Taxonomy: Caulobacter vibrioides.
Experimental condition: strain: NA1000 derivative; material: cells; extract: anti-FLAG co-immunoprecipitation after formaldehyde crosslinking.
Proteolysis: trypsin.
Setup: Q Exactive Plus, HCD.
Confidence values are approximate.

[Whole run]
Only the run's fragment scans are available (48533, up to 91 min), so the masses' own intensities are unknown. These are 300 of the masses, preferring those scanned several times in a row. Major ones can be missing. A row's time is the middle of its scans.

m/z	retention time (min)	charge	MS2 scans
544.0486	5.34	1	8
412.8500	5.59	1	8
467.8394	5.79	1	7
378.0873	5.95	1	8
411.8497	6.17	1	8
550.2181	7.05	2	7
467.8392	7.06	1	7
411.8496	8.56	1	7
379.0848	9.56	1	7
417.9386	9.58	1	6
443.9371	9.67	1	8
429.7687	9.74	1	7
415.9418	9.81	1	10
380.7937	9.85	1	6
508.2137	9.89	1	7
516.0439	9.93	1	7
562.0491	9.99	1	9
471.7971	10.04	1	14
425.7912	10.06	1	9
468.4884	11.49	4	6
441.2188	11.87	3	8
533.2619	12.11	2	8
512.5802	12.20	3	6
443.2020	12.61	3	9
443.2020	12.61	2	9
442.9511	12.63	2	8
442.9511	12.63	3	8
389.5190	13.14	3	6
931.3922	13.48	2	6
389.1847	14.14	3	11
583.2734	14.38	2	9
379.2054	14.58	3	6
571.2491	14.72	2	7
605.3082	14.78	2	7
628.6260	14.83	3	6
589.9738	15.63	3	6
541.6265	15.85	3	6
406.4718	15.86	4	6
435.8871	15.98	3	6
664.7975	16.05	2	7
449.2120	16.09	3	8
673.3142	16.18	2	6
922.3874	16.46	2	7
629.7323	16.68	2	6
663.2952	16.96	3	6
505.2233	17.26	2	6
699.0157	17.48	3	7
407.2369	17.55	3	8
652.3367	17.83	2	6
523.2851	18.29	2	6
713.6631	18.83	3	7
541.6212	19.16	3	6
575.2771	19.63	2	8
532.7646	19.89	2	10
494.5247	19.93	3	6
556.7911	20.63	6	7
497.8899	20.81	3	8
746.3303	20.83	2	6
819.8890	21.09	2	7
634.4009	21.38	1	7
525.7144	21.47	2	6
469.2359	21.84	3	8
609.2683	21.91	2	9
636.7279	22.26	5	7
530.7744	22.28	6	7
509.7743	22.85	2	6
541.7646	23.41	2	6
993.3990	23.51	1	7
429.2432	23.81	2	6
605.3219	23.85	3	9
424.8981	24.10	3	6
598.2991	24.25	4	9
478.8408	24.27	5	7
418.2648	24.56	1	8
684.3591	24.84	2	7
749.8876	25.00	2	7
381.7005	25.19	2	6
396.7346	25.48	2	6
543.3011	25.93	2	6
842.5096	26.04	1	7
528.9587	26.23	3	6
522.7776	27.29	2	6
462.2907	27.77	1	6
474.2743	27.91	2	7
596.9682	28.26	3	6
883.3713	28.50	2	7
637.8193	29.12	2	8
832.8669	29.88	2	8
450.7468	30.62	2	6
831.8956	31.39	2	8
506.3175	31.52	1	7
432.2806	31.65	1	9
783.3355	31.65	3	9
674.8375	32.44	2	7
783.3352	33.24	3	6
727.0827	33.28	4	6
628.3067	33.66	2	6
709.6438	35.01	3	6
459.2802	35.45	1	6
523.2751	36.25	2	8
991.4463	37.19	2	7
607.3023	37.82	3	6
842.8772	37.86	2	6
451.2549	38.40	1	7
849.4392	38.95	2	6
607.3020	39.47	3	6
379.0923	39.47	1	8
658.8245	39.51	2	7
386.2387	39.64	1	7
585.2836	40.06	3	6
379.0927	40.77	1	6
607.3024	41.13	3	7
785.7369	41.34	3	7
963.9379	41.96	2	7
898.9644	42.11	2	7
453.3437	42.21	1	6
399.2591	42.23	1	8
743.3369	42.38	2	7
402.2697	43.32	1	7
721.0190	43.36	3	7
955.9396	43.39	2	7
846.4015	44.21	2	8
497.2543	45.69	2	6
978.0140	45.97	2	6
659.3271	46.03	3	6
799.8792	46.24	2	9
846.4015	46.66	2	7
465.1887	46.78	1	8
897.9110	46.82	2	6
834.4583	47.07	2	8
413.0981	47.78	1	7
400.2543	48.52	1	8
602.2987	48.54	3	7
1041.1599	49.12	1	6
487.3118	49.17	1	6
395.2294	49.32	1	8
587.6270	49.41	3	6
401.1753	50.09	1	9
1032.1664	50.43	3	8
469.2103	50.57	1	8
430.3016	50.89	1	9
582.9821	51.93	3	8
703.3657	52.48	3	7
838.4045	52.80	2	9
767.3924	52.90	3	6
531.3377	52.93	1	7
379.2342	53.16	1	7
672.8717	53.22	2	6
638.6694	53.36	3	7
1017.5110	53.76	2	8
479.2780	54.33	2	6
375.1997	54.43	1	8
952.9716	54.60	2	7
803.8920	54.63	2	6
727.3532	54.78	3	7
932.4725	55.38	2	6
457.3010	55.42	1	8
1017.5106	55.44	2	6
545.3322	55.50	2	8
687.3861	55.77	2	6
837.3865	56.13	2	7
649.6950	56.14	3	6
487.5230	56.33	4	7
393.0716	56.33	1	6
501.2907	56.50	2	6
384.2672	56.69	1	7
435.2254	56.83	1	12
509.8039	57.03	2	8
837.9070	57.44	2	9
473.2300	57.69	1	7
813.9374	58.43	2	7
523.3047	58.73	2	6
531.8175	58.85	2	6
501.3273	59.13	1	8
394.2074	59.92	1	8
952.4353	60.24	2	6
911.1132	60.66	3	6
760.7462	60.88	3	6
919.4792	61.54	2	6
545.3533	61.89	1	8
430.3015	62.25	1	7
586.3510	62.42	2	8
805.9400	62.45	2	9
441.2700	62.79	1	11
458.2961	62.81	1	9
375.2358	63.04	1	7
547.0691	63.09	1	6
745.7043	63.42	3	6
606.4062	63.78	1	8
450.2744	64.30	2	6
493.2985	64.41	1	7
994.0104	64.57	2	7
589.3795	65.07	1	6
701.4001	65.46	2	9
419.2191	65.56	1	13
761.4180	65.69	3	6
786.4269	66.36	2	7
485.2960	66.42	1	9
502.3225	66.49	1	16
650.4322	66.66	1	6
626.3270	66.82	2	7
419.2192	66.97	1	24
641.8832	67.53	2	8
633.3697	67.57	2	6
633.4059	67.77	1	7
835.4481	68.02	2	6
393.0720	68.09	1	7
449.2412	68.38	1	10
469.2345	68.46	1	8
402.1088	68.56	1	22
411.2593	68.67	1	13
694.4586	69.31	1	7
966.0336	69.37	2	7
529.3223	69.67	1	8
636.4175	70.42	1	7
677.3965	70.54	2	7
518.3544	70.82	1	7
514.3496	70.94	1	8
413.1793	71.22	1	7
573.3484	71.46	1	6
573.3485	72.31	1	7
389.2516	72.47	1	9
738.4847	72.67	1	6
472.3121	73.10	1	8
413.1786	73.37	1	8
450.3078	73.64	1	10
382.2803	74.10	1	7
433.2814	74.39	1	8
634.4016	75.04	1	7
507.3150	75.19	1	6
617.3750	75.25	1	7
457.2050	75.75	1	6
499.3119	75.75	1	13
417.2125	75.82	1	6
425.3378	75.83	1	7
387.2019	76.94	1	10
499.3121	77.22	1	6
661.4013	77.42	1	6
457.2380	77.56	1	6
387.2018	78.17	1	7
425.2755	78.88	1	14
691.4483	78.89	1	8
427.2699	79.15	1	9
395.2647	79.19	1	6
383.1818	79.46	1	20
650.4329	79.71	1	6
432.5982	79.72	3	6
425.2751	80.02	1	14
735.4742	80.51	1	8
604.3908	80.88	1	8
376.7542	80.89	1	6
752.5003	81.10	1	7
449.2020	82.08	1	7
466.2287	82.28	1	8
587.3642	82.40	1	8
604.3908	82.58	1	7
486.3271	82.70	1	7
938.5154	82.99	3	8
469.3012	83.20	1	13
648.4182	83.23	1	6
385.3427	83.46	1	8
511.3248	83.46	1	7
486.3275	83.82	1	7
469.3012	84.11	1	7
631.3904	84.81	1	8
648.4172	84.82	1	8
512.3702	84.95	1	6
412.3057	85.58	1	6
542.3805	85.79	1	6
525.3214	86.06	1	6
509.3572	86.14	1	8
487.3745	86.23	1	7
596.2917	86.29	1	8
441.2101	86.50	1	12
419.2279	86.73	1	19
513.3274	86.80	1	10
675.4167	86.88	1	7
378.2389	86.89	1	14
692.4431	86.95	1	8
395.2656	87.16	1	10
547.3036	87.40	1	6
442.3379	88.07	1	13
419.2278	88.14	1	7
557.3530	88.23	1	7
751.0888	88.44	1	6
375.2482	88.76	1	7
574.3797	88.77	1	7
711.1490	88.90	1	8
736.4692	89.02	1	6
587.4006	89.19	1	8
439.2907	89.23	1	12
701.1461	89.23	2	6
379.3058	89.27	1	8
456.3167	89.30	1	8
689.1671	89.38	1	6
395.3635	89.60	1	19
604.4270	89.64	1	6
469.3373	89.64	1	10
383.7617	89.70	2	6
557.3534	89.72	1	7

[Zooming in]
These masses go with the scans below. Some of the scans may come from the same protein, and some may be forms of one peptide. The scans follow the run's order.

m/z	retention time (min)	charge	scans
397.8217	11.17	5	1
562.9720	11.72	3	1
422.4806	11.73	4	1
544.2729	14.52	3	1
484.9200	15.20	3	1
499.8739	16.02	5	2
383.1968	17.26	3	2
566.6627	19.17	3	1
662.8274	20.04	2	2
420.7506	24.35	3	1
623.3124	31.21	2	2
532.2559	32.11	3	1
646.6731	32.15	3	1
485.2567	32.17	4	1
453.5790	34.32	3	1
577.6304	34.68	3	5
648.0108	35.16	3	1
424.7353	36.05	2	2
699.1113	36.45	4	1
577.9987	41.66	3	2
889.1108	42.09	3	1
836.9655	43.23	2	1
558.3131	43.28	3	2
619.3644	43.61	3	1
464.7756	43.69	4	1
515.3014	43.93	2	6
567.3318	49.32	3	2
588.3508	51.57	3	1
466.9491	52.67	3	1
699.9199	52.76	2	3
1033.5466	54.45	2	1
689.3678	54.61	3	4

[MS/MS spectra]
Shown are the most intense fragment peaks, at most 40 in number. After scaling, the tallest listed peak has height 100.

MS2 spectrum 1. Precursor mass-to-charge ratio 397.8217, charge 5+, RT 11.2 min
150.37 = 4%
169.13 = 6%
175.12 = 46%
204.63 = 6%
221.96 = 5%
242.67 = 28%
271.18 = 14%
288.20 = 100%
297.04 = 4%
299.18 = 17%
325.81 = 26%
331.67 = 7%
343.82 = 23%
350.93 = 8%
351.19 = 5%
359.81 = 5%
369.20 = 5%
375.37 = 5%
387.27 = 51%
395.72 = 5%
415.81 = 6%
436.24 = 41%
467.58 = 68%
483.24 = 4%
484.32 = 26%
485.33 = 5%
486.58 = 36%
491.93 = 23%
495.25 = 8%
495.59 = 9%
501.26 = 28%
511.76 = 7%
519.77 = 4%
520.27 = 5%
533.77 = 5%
Proposed peptide: AARHPEKQNRPDTPVLR (99%)
Matched peaks:
y2: 288.20
b12+++: 467.58
y3: 387.27
y1: 175.12
b4: 436.24
b13+++: 501.26
y4++: 242.67
y4: 484.32
b3: 299.18
y2-NH3: 271.18
b6++: 331.67
b7++: 395.72

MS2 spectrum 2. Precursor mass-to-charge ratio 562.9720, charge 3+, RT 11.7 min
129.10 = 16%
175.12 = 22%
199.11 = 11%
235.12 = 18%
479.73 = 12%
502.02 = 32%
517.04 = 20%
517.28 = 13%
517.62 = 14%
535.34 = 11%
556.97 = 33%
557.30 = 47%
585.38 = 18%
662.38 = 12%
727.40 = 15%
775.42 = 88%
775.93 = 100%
Proposed peptide: HPEKQNRPDTPVLR (90%)
Matched peaks:
y13++ isotope: 775.93
y13++: 775.42
parent-NH3+++: 557.30
parent-H2O+++: 556.97
y1: 175.12
b2: 235.12
y5: 585.38
y13+++ isotope: 517.62
y13+++: 517.28
y11++: 662.38
internal TP: 199.11

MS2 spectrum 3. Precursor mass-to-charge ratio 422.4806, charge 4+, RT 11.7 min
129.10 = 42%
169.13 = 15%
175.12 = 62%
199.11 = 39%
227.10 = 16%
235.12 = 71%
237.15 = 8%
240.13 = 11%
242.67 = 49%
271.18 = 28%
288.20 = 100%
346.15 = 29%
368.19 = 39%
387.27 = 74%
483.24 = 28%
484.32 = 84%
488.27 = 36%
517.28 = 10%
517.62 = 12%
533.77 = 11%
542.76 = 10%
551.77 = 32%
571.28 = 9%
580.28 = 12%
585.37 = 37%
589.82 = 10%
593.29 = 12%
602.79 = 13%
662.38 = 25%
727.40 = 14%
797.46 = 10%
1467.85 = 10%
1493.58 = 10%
The same neutral mass as scan 2, in a different charge state and at about the same time. Recurring here: scan 2's b2, y1, y5, y11++ and y13+++.
Proposed peptide: HPEKQNRPDTPVLR (99%)
Matched peaks:
y2: 288.20
y4: 484.32
y3: 387.27
b2: 235.12
y1: 175.12
y4++: 242.67
internal TP: 199.11
b9+++: 368.19
y5: 585.37
b9++: 551.77
b3-H2O: 346.15
y2-NH3: 271.18
y11++: 662.38
internal PE: 227.10
y13+++ isotope: 517.62
b10-H2O++: 593.29
y13+++: 517.28
b9-H2O++: 542.76
y10-NH3++: 589.82

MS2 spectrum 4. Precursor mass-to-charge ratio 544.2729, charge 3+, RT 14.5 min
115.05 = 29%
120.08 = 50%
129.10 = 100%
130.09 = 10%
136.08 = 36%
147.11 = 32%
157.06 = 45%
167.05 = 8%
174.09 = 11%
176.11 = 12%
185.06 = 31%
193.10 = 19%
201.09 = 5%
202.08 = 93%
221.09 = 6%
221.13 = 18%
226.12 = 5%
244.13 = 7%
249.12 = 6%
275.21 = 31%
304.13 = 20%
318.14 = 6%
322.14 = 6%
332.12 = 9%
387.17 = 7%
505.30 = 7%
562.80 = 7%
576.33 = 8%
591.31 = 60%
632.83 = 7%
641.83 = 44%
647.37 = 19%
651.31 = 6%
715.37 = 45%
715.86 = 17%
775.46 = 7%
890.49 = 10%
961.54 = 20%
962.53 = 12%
Proposed peptide: SNFTGYADKAATEKK (99%)
Matched peaks:
y1-H2O: 129.10
b2: 202.08
y11++: 591.31
imm F: 120.08
y13++: 715.37
y12++: 641.83
imm Y: 136.08
y1: 147.11
b2-NH3: 185.06
y2: 275.21
y9: 961.54
internal TGY-H2O: 304.13
y6: 647.37
internal GY-CO: 193.10
internal FT-CO: 221.13
a2: 174.09
y1-NH3: 130.09
y8: 890.49
b3-NH3: 332.12
y5: 576.33
internal DK: 244.13
y4: 505.30
y10++: 562.80
y7: 775.46
y12-H2O++: 632.83
internal GY: 221.09
internal FT: 249.12
internal TGY: 322.14

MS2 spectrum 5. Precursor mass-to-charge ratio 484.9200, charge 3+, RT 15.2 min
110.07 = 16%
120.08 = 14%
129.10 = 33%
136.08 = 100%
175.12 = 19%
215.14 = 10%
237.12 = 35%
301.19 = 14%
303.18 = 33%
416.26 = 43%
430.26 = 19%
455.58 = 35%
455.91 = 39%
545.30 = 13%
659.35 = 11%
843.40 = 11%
Proposed peptide: KTSIYGGSNEIQR (99%)
Matched peaks:
imm Y: 136.08
y3: 416.26
y2: 303.18
y1: 175.12
b4: 430.26
y4: 545.30
y8-NH3: 843.40
y5: 659.35

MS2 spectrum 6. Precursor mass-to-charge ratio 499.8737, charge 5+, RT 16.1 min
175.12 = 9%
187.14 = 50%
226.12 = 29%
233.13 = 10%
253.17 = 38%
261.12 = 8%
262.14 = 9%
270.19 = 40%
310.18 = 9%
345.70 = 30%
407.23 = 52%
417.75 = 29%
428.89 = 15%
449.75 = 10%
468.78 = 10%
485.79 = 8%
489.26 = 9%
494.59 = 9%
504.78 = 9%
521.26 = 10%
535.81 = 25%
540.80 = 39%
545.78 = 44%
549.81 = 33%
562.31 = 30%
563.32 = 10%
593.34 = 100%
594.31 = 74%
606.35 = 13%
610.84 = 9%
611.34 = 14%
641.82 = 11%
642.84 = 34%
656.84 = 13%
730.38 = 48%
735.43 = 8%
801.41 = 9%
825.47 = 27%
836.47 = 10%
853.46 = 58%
Proposed peptide: not identified

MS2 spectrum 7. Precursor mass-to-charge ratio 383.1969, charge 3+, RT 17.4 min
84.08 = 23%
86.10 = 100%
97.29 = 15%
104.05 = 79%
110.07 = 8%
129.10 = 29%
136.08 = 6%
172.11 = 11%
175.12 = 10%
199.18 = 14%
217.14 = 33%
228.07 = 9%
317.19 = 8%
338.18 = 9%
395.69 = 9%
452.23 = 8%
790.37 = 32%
Proposed peptide: MLIDDDKAAR (99%)
Matched peaks:
imm L/I: 86.10
imm M: 104.05
a2: 217.14
y7: 790.37
imm K-NH3: 84.08
y1: 175.12
y6++: 338.18
y7++: 395.69
y8++: 452.23
y3: 317.19

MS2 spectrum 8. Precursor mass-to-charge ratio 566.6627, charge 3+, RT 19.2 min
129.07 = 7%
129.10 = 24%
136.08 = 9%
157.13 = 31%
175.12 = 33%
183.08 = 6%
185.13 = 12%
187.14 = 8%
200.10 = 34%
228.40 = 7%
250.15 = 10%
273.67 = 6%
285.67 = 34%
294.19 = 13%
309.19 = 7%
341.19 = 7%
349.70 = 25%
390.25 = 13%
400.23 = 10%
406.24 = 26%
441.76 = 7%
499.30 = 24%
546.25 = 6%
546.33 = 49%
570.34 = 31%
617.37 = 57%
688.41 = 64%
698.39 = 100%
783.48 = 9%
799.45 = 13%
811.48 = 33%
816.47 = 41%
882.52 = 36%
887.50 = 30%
Proposed peptide: RLTQAQLAQAAGVSKR (99%)
Matched peaks:
b6: 698.39
y7: 688.41
y6: 617.37
y5: 546.33
y8: 816.47
b8: 882.52
b5++: 285.67
internal QA: 200.10
b7: 811.48
y1: 175.12
b5: 570.34
internal LA-CO: 157.13
y9: 887.50
b7++: 406.24
b6++: 349.70
b4: 499.30
y8-NH3: 799.45
y3: 390.25
internal LA: 185.13
y8-NH3++: 400.23
b4++: 250.15
a7: 783.48
y6++: 309.19
b8++: 441.76
b6-NH3++: 341.19
internal AG: 129.07
y5++: 273.67

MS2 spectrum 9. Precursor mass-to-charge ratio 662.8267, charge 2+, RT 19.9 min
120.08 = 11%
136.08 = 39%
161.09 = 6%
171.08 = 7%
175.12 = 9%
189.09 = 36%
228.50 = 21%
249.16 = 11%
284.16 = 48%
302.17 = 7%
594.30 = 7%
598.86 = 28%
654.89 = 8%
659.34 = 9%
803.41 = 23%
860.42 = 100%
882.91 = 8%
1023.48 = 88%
Against scan 5, this peptide measures about 128.10 Da lighter. Shared peaks include that scan's y1 and y5. Moved by the same mass: scan 5's b4 to 302.17 (b3 here).
Proposed peptide: TSIYGGSNEIQR (99%)
Matched peaks:
y8: 860.42
y9: 1023.48
b3-H2O: 284.16
imm Y: 136.08
b2: 189.09
y7: 803.41
y5: 659.34
y1: 175.12
b3: 302.17
b2-H2O: 171.08
a2: 161.09

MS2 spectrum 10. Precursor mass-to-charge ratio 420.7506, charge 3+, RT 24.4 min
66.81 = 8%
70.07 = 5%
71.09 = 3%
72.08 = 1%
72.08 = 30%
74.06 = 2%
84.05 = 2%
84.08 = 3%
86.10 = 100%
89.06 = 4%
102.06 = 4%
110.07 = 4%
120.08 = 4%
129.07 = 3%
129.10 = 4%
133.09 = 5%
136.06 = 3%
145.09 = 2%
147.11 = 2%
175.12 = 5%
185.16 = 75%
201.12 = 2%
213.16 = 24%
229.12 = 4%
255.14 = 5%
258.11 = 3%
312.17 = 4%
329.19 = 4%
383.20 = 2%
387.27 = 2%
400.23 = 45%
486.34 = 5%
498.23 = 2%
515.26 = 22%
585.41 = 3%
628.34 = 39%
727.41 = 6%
Proposed peptide: unknown
A peptide near this m/z would explain some peaks: LVIDAGPR [z=2] - y1 175.12, b2 213.16, y3 329.19, y4 400.23, y5 515.26, y6 628.34, y7 727.41

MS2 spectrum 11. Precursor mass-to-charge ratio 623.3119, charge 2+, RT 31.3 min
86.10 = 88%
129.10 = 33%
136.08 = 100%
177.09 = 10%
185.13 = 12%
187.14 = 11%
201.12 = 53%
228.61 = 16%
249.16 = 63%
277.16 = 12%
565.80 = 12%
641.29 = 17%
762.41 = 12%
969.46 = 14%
Proposed peptide: KAM[+15.9949]ANYYGRR (60%)
Matched peaks:
imm Y: 136.08

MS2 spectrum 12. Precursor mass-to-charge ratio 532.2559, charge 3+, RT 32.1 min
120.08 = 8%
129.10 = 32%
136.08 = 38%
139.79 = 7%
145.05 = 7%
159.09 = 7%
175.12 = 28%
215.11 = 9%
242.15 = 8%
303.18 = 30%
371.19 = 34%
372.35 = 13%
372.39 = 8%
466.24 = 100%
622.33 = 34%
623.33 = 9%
Proposed peptide: IQEMLDDQGVYAGR (90%)
Matched peaks:
y4: 466.24
imm Y: 136.08
b3: 371.19
y6: 622.33
y3: 303.18
y1: 175.12
y2-NH3: 215.11
b2: 242.15

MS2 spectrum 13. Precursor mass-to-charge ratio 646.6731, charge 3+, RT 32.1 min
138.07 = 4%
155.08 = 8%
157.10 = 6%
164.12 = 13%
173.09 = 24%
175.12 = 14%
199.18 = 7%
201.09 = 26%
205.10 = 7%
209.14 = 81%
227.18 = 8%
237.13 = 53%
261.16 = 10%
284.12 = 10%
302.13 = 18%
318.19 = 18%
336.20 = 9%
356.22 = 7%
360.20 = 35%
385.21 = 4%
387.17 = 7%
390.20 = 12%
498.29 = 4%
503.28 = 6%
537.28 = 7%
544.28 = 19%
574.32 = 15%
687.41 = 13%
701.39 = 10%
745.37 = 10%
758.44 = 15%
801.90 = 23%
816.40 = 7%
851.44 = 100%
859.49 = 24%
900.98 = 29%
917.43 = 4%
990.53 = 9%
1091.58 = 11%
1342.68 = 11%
Proposed peptide: HVVITSVDRDDLLDGGAR (90%)
Matched peaks:
y16++: 851.44
a2: 209.14
b2: 237.13
y4: 360.20
y17++: 900.98
y15++: 801.90
y10++: 544.28
internal SVD: 302.13
b3-H2O: 318.19
y1: 175.12
y7: 701.39
internal SVD-H2O: 284.12
y14++: 745.37
b3: 336.20
b9-NH3: 990.53
internal LL: 227.18
internal LL-CO: 199.18

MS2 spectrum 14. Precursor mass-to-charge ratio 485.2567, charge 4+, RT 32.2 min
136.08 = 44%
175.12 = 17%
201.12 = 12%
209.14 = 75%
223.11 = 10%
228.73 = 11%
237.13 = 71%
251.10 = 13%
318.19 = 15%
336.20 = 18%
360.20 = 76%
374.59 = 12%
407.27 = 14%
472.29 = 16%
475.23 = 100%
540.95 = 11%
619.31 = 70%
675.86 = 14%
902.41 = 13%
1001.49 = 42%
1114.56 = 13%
The same neutral mass as scan 13, in a different charge state and at about the same time. Recurring here: scan 13's b2, b3, y1 and y4.
Proposed peptide: HVVITSVDRDDLLDGGAR (90%)
Matched peaks:
y5: 475.23
y4: 360.20
a2: 209.14
b2: 237.13
b11++: 619.31
b3: 336.20
y1: 175.12
b3-H2O: 318.19
b12++: 675.86

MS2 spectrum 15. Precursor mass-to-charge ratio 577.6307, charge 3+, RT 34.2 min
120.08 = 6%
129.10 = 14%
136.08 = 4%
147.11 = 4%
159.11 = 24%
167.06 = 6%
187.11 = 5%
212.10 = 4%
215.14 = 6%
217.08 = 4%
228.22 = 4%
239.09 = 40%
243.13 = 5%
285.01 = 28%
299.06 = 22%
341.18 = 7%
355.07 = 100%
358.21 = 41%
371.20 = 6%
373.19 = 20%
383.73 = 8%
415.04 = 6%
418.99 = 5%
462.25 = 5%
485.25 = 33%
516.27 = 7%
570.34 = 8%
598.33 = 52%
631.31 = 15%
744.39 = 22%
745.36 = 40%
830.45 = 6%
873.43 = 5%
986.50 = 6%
Proposed peptide: RVDNLM[+15.9949]IELDGTPNK (99%)
Matched peaks:
b5: 598.33
y3: 358.21
b6: 745.36
b4: 485.25
y7: 744.39
b6++: 373.19
y6: 631.31
y1-H2O: 129.10
a5: 570.34
y3-NH3: 341.18
y5: 516.27
b3: 371.20
internal IE-CO: 215.14
b2-NH3++: 120.08
y9: 986.50
internal IE: 243.13
y8: 873.43
internal PN: 212.10
y1: 147.11

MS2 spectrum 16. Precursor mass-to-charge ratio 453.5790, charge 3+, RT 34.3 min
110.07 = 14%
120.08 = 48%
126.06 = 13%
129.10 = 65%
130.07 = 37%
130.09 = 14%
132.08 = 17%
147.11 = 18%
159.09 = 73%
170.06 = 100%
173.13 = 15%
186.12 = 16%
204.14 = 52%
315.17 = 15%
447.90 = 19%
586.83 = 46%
Proposed peptide: WGPRPAITFEGK (90%)
Matched peaks:
imm W: 159.09
y1-H2O: 129.10
y2: 204.14
imm F: 120.08
y11++: 586.83
parent-NH3+++: 447.90
y1: 147.11
y2-H2O: 186.12
y3-H2O: 315.17
y1-NH3: 130.09

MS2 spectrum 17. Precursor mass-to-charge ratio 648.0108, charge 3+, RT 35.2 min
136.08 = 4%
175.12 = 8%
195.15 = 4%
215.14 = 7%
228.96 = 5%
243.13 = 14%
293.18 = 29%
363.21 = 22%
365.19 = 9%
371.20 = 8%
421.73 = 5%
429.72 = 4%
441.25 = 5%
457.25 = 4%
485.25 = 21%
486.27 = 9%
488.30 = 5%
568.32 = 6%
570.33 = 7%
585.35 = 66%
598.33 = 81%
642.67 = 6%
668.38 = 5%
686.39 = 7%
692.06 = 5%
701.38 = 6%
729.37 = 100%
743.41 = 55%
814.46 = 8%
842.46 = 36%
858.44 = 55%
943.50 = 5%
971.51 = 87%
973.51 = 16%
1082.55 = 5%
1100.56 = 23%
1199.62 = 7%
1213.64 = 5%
Against scan 15, this peptide measures about 211.14 Da heavier. Recurring here: scan 15's b3, b4 and b5.
Proposed peptide: RVDNLMIELDGTPNKAR (99%)
Matched peaks:
b6: 729.37
b8: 971.51
b5: 598.33
y5: 585.35
y8: 858.44
y7: 743.41
b7: 842.46
y5++: 293.18
y10: 1100.56
y7-H2O++: 363.21
b4: 485.25
internal IE: 243.13
b6++: 365.19
y9++: 486.27
b3: 371.20
a7: 814.46
y1: 175.12
b10: 1199.62
y6: 686.39
a5: 570.33
internal IE-CO: 215.14
a6: 701.38
y5-NH3: 568.32
b7++: 421.73
y11: 1213.64
y4: 488.30
y10-H2O: 1082.55
a8: 943.50
y6-H2O: 668.38
y8++: 429.72
a4: 457.25

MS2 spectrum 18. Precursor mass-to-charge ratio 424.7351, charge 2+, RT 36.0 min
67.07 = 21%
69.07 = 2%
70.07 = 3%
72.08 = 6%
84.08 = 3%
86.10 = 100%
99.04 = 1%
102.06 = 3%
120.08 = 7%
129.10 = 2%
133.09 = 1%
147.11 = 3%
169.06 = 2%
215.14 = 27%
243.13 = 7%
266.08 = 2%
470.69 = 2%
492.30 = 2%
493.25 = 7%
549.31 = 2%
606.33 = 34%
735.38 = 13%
Proposed peptide: IEGGGFRL (99%)
Matched peaks:
imm L/I: 86.10
y6: 606.33
a2: 215.14
y7: 735.38
b2: 243.13
imm F: 120.08
imm E: 102.06
y4: 492.30
y5: 549.31

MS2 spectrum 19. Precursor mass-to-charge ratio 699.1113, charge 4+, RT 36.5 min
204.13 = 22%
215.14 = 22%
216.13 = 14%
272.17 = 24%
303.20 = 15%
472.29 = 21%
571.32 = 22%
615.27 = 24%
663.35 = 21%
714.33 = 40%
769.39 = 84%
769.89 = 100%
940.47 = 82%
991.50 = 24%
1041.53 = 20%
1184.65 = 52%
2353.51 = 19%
Proposed peptide: KDGAENVVIDSKPDVFNHNLETVPR (90%)
Matched peaks:
y13++ isotope: 769.89
y13++: 769.39
b6: 615.27
y2: 272.17
y11++: 663.35
y4: 472.29
b10: 1041.53
a2: 216.13

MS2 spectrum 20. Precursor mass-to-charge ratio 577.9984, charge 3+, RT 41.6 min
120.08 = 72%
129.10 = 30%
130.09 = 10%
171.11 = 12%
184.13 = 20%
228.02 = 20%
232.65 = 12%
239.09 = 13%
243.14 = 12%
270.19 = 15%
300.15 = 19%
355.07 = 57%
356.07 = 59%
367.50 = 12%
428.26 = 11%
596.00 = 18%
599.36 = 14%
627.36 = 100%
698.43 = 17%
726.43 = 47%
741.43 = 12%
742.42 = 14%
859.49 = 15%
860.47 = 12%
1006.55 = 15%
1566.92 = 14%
Proposed peptide: RLPPYVFEEVNKIK (90%)
Matched peaks:
b5: 627.36
imm F: 120.08
b6: 726.43
y1-H2O: 129.10
b3++: 184.13
a6: 698.43
b2: 270.19
y8: 1006.55
y7: 859.49
a5: 599.36
internal NK: 243.14
b4++: 232.65
y1-NH3: 130.09

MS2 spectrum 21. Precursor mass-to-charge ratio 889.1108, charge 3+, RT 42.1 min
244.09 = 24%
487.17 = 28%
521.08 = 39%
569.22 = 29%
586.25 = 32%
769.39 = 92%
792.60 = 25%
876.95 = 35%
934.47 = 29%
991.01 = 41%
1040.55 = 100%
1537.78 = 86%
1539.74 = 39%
Proposed peptide: DGAENVVIDSKPDVFNHNLETVPR (90%)
Matched peaks:
y18++: 1040.55
y13++: 769.39
y13: 1537.78
y17++: 991.01
y15++: 876.95
b6: 586.25
y16++: 934.47
b6-NH3: 569.22
b5: 487.17
b3: 244.09

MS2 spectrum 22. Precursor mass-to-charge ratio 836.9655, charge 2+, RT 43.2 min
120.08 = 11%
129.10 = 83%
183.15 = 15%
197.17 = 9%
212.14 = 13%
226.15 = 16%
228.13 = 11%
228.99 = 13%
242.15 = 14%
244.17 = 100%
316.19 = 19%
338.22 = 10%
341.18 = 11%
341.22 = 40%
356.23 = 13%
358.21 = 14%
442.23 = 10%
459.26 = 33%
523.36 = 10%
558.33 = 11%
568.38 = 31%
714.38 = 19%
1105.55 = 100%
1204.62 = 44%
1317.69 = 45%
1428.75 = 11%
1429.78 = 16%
Proposed peptide: KVQLVGDDLFVTNPK (99%)
Matched peaks:
y10: 1105.55
y2: 244.17
y1-H2O: 129.10
y12: 1317.69
y11: 1204.62
internal VQL: 341.22
y4: 459.26
b5: 568.38
y13-H2O++: 714.38
b13: 1429.78
y2-H2O: 226.15
y3: 358.21
internal QL: 242.15
b3: 356.23
y13-NH3: 1428.75
imm F: 120.08
internal VQ: 228.13
y3-NH3: 341.18
y5: 558.33
y4-NH3: 442.23
b3-H2O: 338.22

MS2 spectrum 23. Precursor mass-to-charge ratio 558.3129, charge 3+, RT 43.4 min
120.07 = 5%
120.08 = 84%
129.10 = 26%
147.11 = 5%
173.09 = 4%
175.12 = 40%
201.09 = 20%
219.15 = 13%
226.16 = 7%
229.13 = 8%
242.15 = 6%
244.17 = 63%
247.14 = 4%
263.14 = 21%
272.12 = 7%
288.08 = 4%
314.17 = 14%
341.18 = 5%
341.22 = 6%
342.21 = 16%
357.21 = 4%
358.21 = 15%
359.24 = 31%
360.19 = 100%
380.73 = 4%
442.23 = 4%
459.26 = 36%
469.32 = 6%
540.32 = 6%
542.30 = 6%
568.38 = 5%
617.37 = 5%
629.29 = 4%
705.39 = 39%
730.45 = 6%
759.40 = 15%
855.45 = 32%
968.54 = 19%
The same neutral mass as scan 22, in a different charge state and at about the same time. Shared peaks include scan 22's b5, y2, y3 and y4.
Proposed peptide: KVQLVGDDLFVTNPK (99%)
Matched peaks:
imm F: 120.08
y2: 244.17
y6: 705.39
y4: 459.26
b8: 855.45
y1-H2O: 129.10
b9: 968.54
y3: 358.21
internal FV-CO: 219.15
internal VGD: 272.12
b4-H2O++: 226.16
internal QL: 242.15
b4: 469.32
internal VQL: 341.22
y5-H2O: 540.32
b5: 568.38
y3-NH3: 341.18
y1: 147.11
internal GDD: 288.08
y4-NH3: 442.23
internal FV: 247.14

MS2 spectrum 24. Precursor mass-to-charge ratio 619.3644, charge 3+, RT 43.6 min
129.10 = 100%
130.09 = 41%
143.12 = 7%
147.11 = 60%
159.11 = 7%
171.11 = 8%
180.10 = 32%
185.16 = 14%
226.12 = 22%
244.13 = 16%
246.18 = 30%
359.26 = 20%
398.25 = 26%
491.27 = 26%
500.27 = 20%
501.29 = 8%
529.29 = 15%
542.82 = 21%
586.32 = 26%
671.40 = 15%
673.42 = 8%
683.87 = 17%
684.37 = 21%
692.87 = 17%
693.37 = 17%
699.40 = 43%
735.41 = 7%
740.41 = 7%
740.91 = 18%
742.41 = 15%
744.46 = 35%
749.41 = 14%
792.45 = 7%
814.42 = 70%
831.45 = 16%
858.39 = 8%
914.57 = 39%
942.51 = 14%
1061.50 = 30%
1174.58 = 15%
Proposed peptide: RLQMGLDKGLANSILVK (99%)
Matched peaks:
y1-H2O: 129.10
b7: 814.42
y1: 147.11
b6: 699.40
y1-NH3: 130.09
y9: 914.57
y7: 744.46
y2: 246.18
b5: 586.32
b9-H2O++: 491.27
b3: 398.25
b13-NH3++: 684.37
b9++: 500.27
y3: 359.26
b14-NH3++: 740.91
b13++ isotope: 693.37
b13-H2O++: 683.87
b13++: 692.87
internal DK: 244.13
a6: 671.40
b4: 529.29
b8: 942.51
b14++: 749.41
internal GL: 171.11
y6: 673.42
internal GL-CO: 143.12
b14-H2O++: 740.41

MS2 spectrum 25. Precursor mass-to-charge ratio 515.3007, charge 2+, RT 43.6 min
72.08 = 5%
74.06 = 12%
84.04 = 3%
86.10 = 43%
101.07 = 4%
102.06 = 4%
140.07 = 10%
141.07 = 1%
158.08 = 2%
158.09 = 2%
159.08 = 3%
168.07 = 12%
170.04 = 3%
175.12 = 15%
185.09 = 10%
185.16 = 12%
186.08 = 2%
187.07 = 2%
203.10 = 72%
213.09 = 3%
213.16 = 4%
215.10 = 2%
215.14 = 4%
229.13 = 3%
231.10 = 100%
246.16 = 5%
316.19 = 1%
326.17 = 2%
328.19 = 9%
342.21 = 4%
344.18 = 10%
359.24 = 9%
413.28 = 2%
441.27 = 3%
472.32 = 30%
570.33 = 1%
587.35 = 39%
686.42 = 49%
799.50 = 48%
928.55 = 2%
Proposed peptide: TEIVDIIAR (99%)
Matched peaks:
b2: 231.10
a2: 203.10
y6: 686.42
y7: 799.50
imm L/I: 86.10
y5: 587.35
y4: 472.32
y1: 175.12
internal IV-CO: 185.16
a1: 74.06
b3: 344.18
internal IVD: 328.19
y3: 359.24
imm V: 72.08
y2: 246.16
internal IV: 213.16
imm E: 102.06
imm E-H2O: 84.04
internal IVDI: 441.27
y2-NH3: 229.13
b2-H2O: 213.09
y8: 928.55
b3-H2O: 326.17
y1-NH3: 158.09
internal VD: 215.10
y5-NH3: 570.33
a3: 316.19

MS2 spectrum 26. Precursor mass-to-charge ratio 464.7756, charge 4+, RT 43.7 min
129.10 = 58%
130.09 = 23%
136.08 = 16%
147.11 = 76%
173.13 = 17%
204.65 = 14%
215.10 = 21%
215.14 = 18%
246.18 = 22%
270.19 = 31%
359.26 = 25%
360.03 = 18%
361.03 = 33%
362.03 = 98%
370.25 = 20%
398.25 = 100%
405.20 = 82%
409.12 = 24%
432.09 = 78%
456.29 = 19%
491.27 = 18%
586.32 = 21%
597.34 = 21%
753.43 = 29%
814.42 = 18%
Same neutral mass as scan 24, in a different charge state and at about the same time. The peaks in common include that scan's b3, b7, y1, y2 and y3.
Proposed peptide: RLQMGLDKGLANSILVK (90%)
Matched peaks:
b3: 398.25
y1: 147.11
y1-H2O: 129.10
b2: 270.19
y3: 359.26
y1-NH3: 130.09
y2: 246.18
a3: 370.25
b7: 814.42
b9-H2O++: 491.27

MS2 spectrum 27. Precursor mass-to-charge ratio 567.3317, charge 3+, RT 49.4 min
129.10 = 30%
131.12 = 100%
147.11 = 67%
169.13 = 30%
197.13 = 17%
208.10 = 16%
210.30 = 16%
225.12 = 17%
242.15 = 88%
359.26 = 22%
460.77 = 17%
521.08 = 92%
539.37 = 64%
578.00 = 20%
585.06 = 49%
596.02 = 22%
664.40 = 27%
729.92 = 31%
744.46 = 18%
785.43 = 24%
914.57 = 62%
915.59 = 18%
Relative to scan 24, this peptide measures about 156.10 Da lighter. Shared peaks include that scan's y1, y3, y7 and y9. Moved by the same mass: that scan's b3 to 242.15 (b2 here).
Proposed peptide: LQMGLDKGLANSILVK (90%)
Matched peaks:
b2: 242.15
y1: 147.11
y9: 914.57
y14++: 729.92
y1-H2O: 129.10
y13++: 664.40
y15-NH3++: 785.43
y3: 359.26
y7: 744.46
b2-NH3: 225.12

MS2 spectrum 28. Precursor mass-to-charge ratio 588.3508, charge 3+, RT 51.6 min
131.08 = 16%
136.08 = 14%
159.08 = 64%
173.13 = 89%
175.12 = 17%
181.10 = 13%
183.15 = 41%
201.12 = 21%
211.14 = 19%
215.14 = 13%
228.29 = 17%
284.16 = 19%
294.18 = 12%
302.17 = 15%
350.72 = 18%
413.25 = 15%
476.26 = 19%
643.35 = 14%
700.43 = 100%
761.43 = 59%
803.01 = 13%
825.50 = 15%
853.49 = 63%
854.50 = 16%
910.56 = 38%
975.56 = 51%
Proposed peptide: TGATVRGPIPLPTLIEK (90%)
Matched peaks:
y6: 700.43
b2: 159.08
b9: 853.49
internal PI-CO: 183.15
y8: 910.56
internal PI: 211.14
y6++: 350.72
a2: 131.08
a9: 825.50
b7: 643.35
internal TL: 215.14
y15++: 803.01
Likely interfering peptide: TVTIATLGFPR [z=2] - y1 175.12, b2 201.12, b3 302.17, y4 476.26, y7 761.43, y9 975.56

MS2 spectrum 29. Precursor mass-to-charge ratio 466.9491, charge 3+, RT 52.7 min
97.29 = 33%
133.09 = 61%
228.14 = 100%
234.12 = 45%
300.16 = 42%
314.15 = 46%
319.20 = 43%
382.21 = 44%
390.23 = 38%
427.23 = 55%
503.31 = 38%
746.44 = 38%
Proposed peptide: LGANAILGVSLATAK (90%)
Matched peaks:
b5: 427.23
internal GANA: 314.15
y3: 319.20
y8: 746.44
y5: 503.31
y4: 390.23

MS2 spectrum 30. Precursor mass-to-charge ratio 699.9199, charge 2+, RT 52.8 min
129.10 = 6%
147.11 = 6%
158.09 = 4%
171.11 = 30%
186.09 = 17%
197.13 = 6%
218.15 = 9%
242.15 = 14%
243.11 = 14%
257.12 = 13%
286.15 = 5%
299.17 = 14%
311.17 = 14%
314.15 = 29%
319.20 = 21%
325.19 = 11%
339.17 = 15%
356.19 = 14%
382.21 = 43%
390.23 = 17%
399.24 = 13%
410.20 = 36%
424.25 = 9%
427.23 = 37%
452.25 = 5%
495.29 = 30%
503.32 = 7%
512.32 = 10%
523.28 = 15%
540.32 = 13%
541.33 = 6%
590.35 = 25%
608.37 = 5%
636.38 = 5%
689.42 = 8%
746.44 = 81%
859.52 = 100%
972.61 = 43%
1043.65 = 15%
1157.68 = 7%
Same neutral mass as scan 29, at another charge and at about the same time. The peaks in common include scan 29's b5, y3, y4, y5 and y8.
Proposed peptide: LGANAILGVSLATAK (99%)
Matched peaks:
y9: 859.52
y8: 746.44
y10: 972.61
b5: 427.23
b5-NH3: 410.20
b2: 171.11
internal GANA: 314.15
y6: 590.35
y3: 319.20
internal AN: 186.09
y4: 390.23
y11: 1043.65
b4-NH3: 339.17
b6-NH3: 523.28
b4: 356.19
b3: 242.15
internal GAN: 243.11
internal NAI: 299.17
b6: 540.32
a5: 399.24
internal ANA: 257.12
a6: 512.32
y2: 218.15
y7: 689.42
y5: 503.32
y12: 1157.68
y1-H2O: 129.10
y1: 147.11
b7-NH3: 636.38
internal AN-CO: 158.09

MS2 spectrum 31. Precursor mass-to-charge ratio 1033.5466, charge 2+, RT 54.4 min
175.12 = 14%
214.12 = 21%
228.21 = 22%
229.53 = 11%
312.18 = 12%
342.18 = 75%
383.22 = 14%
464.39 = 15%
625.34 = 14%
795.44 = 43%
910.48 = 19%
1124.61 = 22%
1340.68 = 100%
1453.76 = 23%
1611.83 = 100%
Proposed peptide: VNQIGTLSETIDAVELAHR (99%)
Matched peaks:
y15: 1611.83
y12: 1340.68
b3: 342.18
y7: 795.44
y13: 1453.76
y10: 1124.61
b2: 214.12
y8: 910.48
y3: 383.22
y5: 625.34
y1: 175.12
y2: 312.18

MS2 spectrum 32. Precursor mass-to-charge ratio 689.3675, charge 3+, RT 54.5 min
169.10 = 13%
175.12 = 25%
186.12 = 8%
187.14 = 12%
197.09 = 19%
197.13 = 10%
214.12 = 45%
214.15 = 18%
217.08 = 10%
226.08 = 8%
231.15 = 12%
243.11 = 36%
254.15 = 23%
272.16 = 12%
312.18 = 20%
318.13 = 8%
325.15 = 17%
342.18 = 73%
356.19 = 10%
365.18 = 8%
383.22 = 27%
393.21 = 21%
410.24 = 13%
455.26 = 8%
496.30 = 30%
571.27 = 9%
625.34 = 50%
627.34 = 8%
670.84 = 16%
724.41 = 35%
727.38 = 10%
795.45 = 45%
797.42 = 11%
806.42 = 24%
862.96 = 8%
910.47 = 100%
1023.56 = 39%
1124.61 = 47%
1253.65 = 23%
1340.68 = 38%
Same neutral mass as scan 31, at another charge and at about the same time. The peaks in common include scan 31's y1, y2, y3, y5, y7, y8, y10 and y12.
Proposed peptide: VNQIGTLSETIDAVELAHR (99%)
Matched peaks:
y8: 910.47
b3: 342.18
y5: 625.34
y10: 1124.61
b2: 214.12
y7: 795.45
y9: 1023.56
y12: 1340.68
internal NQ: 243.11
y6: 724.41
y4: 496.30
y3: 383.22
y1: 175.12
y15++: 806.42
internal IGT-H2O: 254.15
y11: 1253.65
y2: 312.18
b2-NH3: 197.09
b3-NH3: 325.15
y12++: 670.84
internal IGT: 272.16
y13++: 727.38
internal SE: 217.08
internal NQI: 356.19
b4: 455.26
internal SET: 318.13
y16++: 862.96
a2: 186.12

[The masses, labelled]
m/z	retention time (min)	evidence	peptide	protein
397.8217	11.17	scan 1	AARHPEKQNRPDTPVLR	lipA
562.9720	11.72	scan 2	HPEKQNRPDTPVLR	lipA
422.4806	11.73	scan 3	HPEKQNRPDTPVLR	lipA
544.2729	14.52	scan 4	SNFTGYADKAATEKK	Very-long-chain acyl-CoA synthetase (A0A0H3CAI6)
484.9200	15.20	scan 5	KTSIYGGSNEIQR	Acyl-CoA dehydrogenase (A0A0H3C7R5)
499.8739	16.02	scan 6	unassigned	-
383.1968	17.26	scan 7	MLIDDDKAAR	Uncharacterized protein (A0A0H3CC34)
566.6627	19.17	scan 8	RLTQAQLAQAAGVSKR	HTH cro/C1-type domain-containing protein (A0A0H3CAW1)
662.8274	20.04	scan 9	TSIYGGSNEIQR	Acyl-CoA dehydrogenase (A0A0H3C7R5)
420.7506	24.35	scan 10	unassigned	-
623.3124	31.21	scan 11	KAM[+15.9949]ANYYGRR (uncertain)	Aminotransferase (A0A0H3C7C8), if the peptide is right
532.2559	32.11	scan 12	IQEMLDDQGVYAGR	eno
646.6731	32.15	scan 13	HVVITSVDRDDLLDGGAR	lipA
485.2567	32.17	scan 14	HVVITSVDRDDLLDGGAR	lipA
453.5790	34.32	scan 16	WGPRPAITFEGK	Very-long-chain acyl-CoA synthetase (A0A0H3CAI6)
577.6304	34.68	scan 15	RVDNLM[+15.9949]IELDGTPNK	eno
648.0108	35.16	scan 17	RVDNLMIELDGTPNKAR	eno
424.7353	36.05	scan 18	IEGGGFRL	Very-long-chain acyl-CoA synthetase (A0A0H3CAI6)
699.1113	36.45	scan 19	KDGAENVVIDSKPDVFNHNLETVPR	lipA
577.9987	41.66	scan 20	RLPPYVFEEVNKIK	Aminotransferase (A0A0H3C7C8)
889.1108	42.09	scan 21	DGAENVVIDSKPDVFNHNLETVPR	lipA
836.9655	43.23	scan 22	KVQLVGDDLFVTNPK	eno
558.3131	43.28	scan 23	KVQLVGDDLFVTNPK	eno
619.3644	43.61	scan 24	RLQMGLDKGLANSILVK	eno
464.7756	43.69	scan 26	RLQMGLDKGLANSILVK	eno
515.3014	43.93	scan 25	TEIVDIIAR	eno
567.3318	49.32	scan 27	LQMGLDKGLANSILVK	eno
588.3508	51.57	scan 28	TGATVRGPIPLPTLIEK	rpsJ
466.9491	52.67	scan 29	LGANAILGVSLATAK	eno
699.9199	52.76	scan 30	LGANAILGVSLATAK	eno
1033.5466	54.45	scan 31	VNQIGTLSETIDAVELAHR	eno
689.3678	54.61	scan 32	VNQIGTLSETIDAVELAHR	eno

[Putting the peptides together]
- Scans 1, 2, 3, 13, 14, 19 and 21: 5 peptides of Lipoyl synthase (lipA, B8GW82). These scans cover residues 17-33, 126-143 and 171-195 of its 325 residues.
- Scans 4, 16 and 18: 3 peptides of Very-long-chain acyl-CoA synthetase (CCNA_02384, A0A0H3CAI6). These scans cover residues 46-57, 413-427 and 589-596 of its 596 residues.
- Scans 5 and 9: 2 peptides of Acyl-CoA dehydrogenase (CCNA_01368, A0A0H3C7R5). These scans cover residues 382-394 of its 404 residues.
- Scans 12, 15, 17, 22, 23, 24, 25, 26, 27, 29, 30, 31 and 32: 9 peptides of Enolase (eno, B8GW68). These scans cover residues 2-10, 89-120, 306-356 and 407-420 of its 426 residues.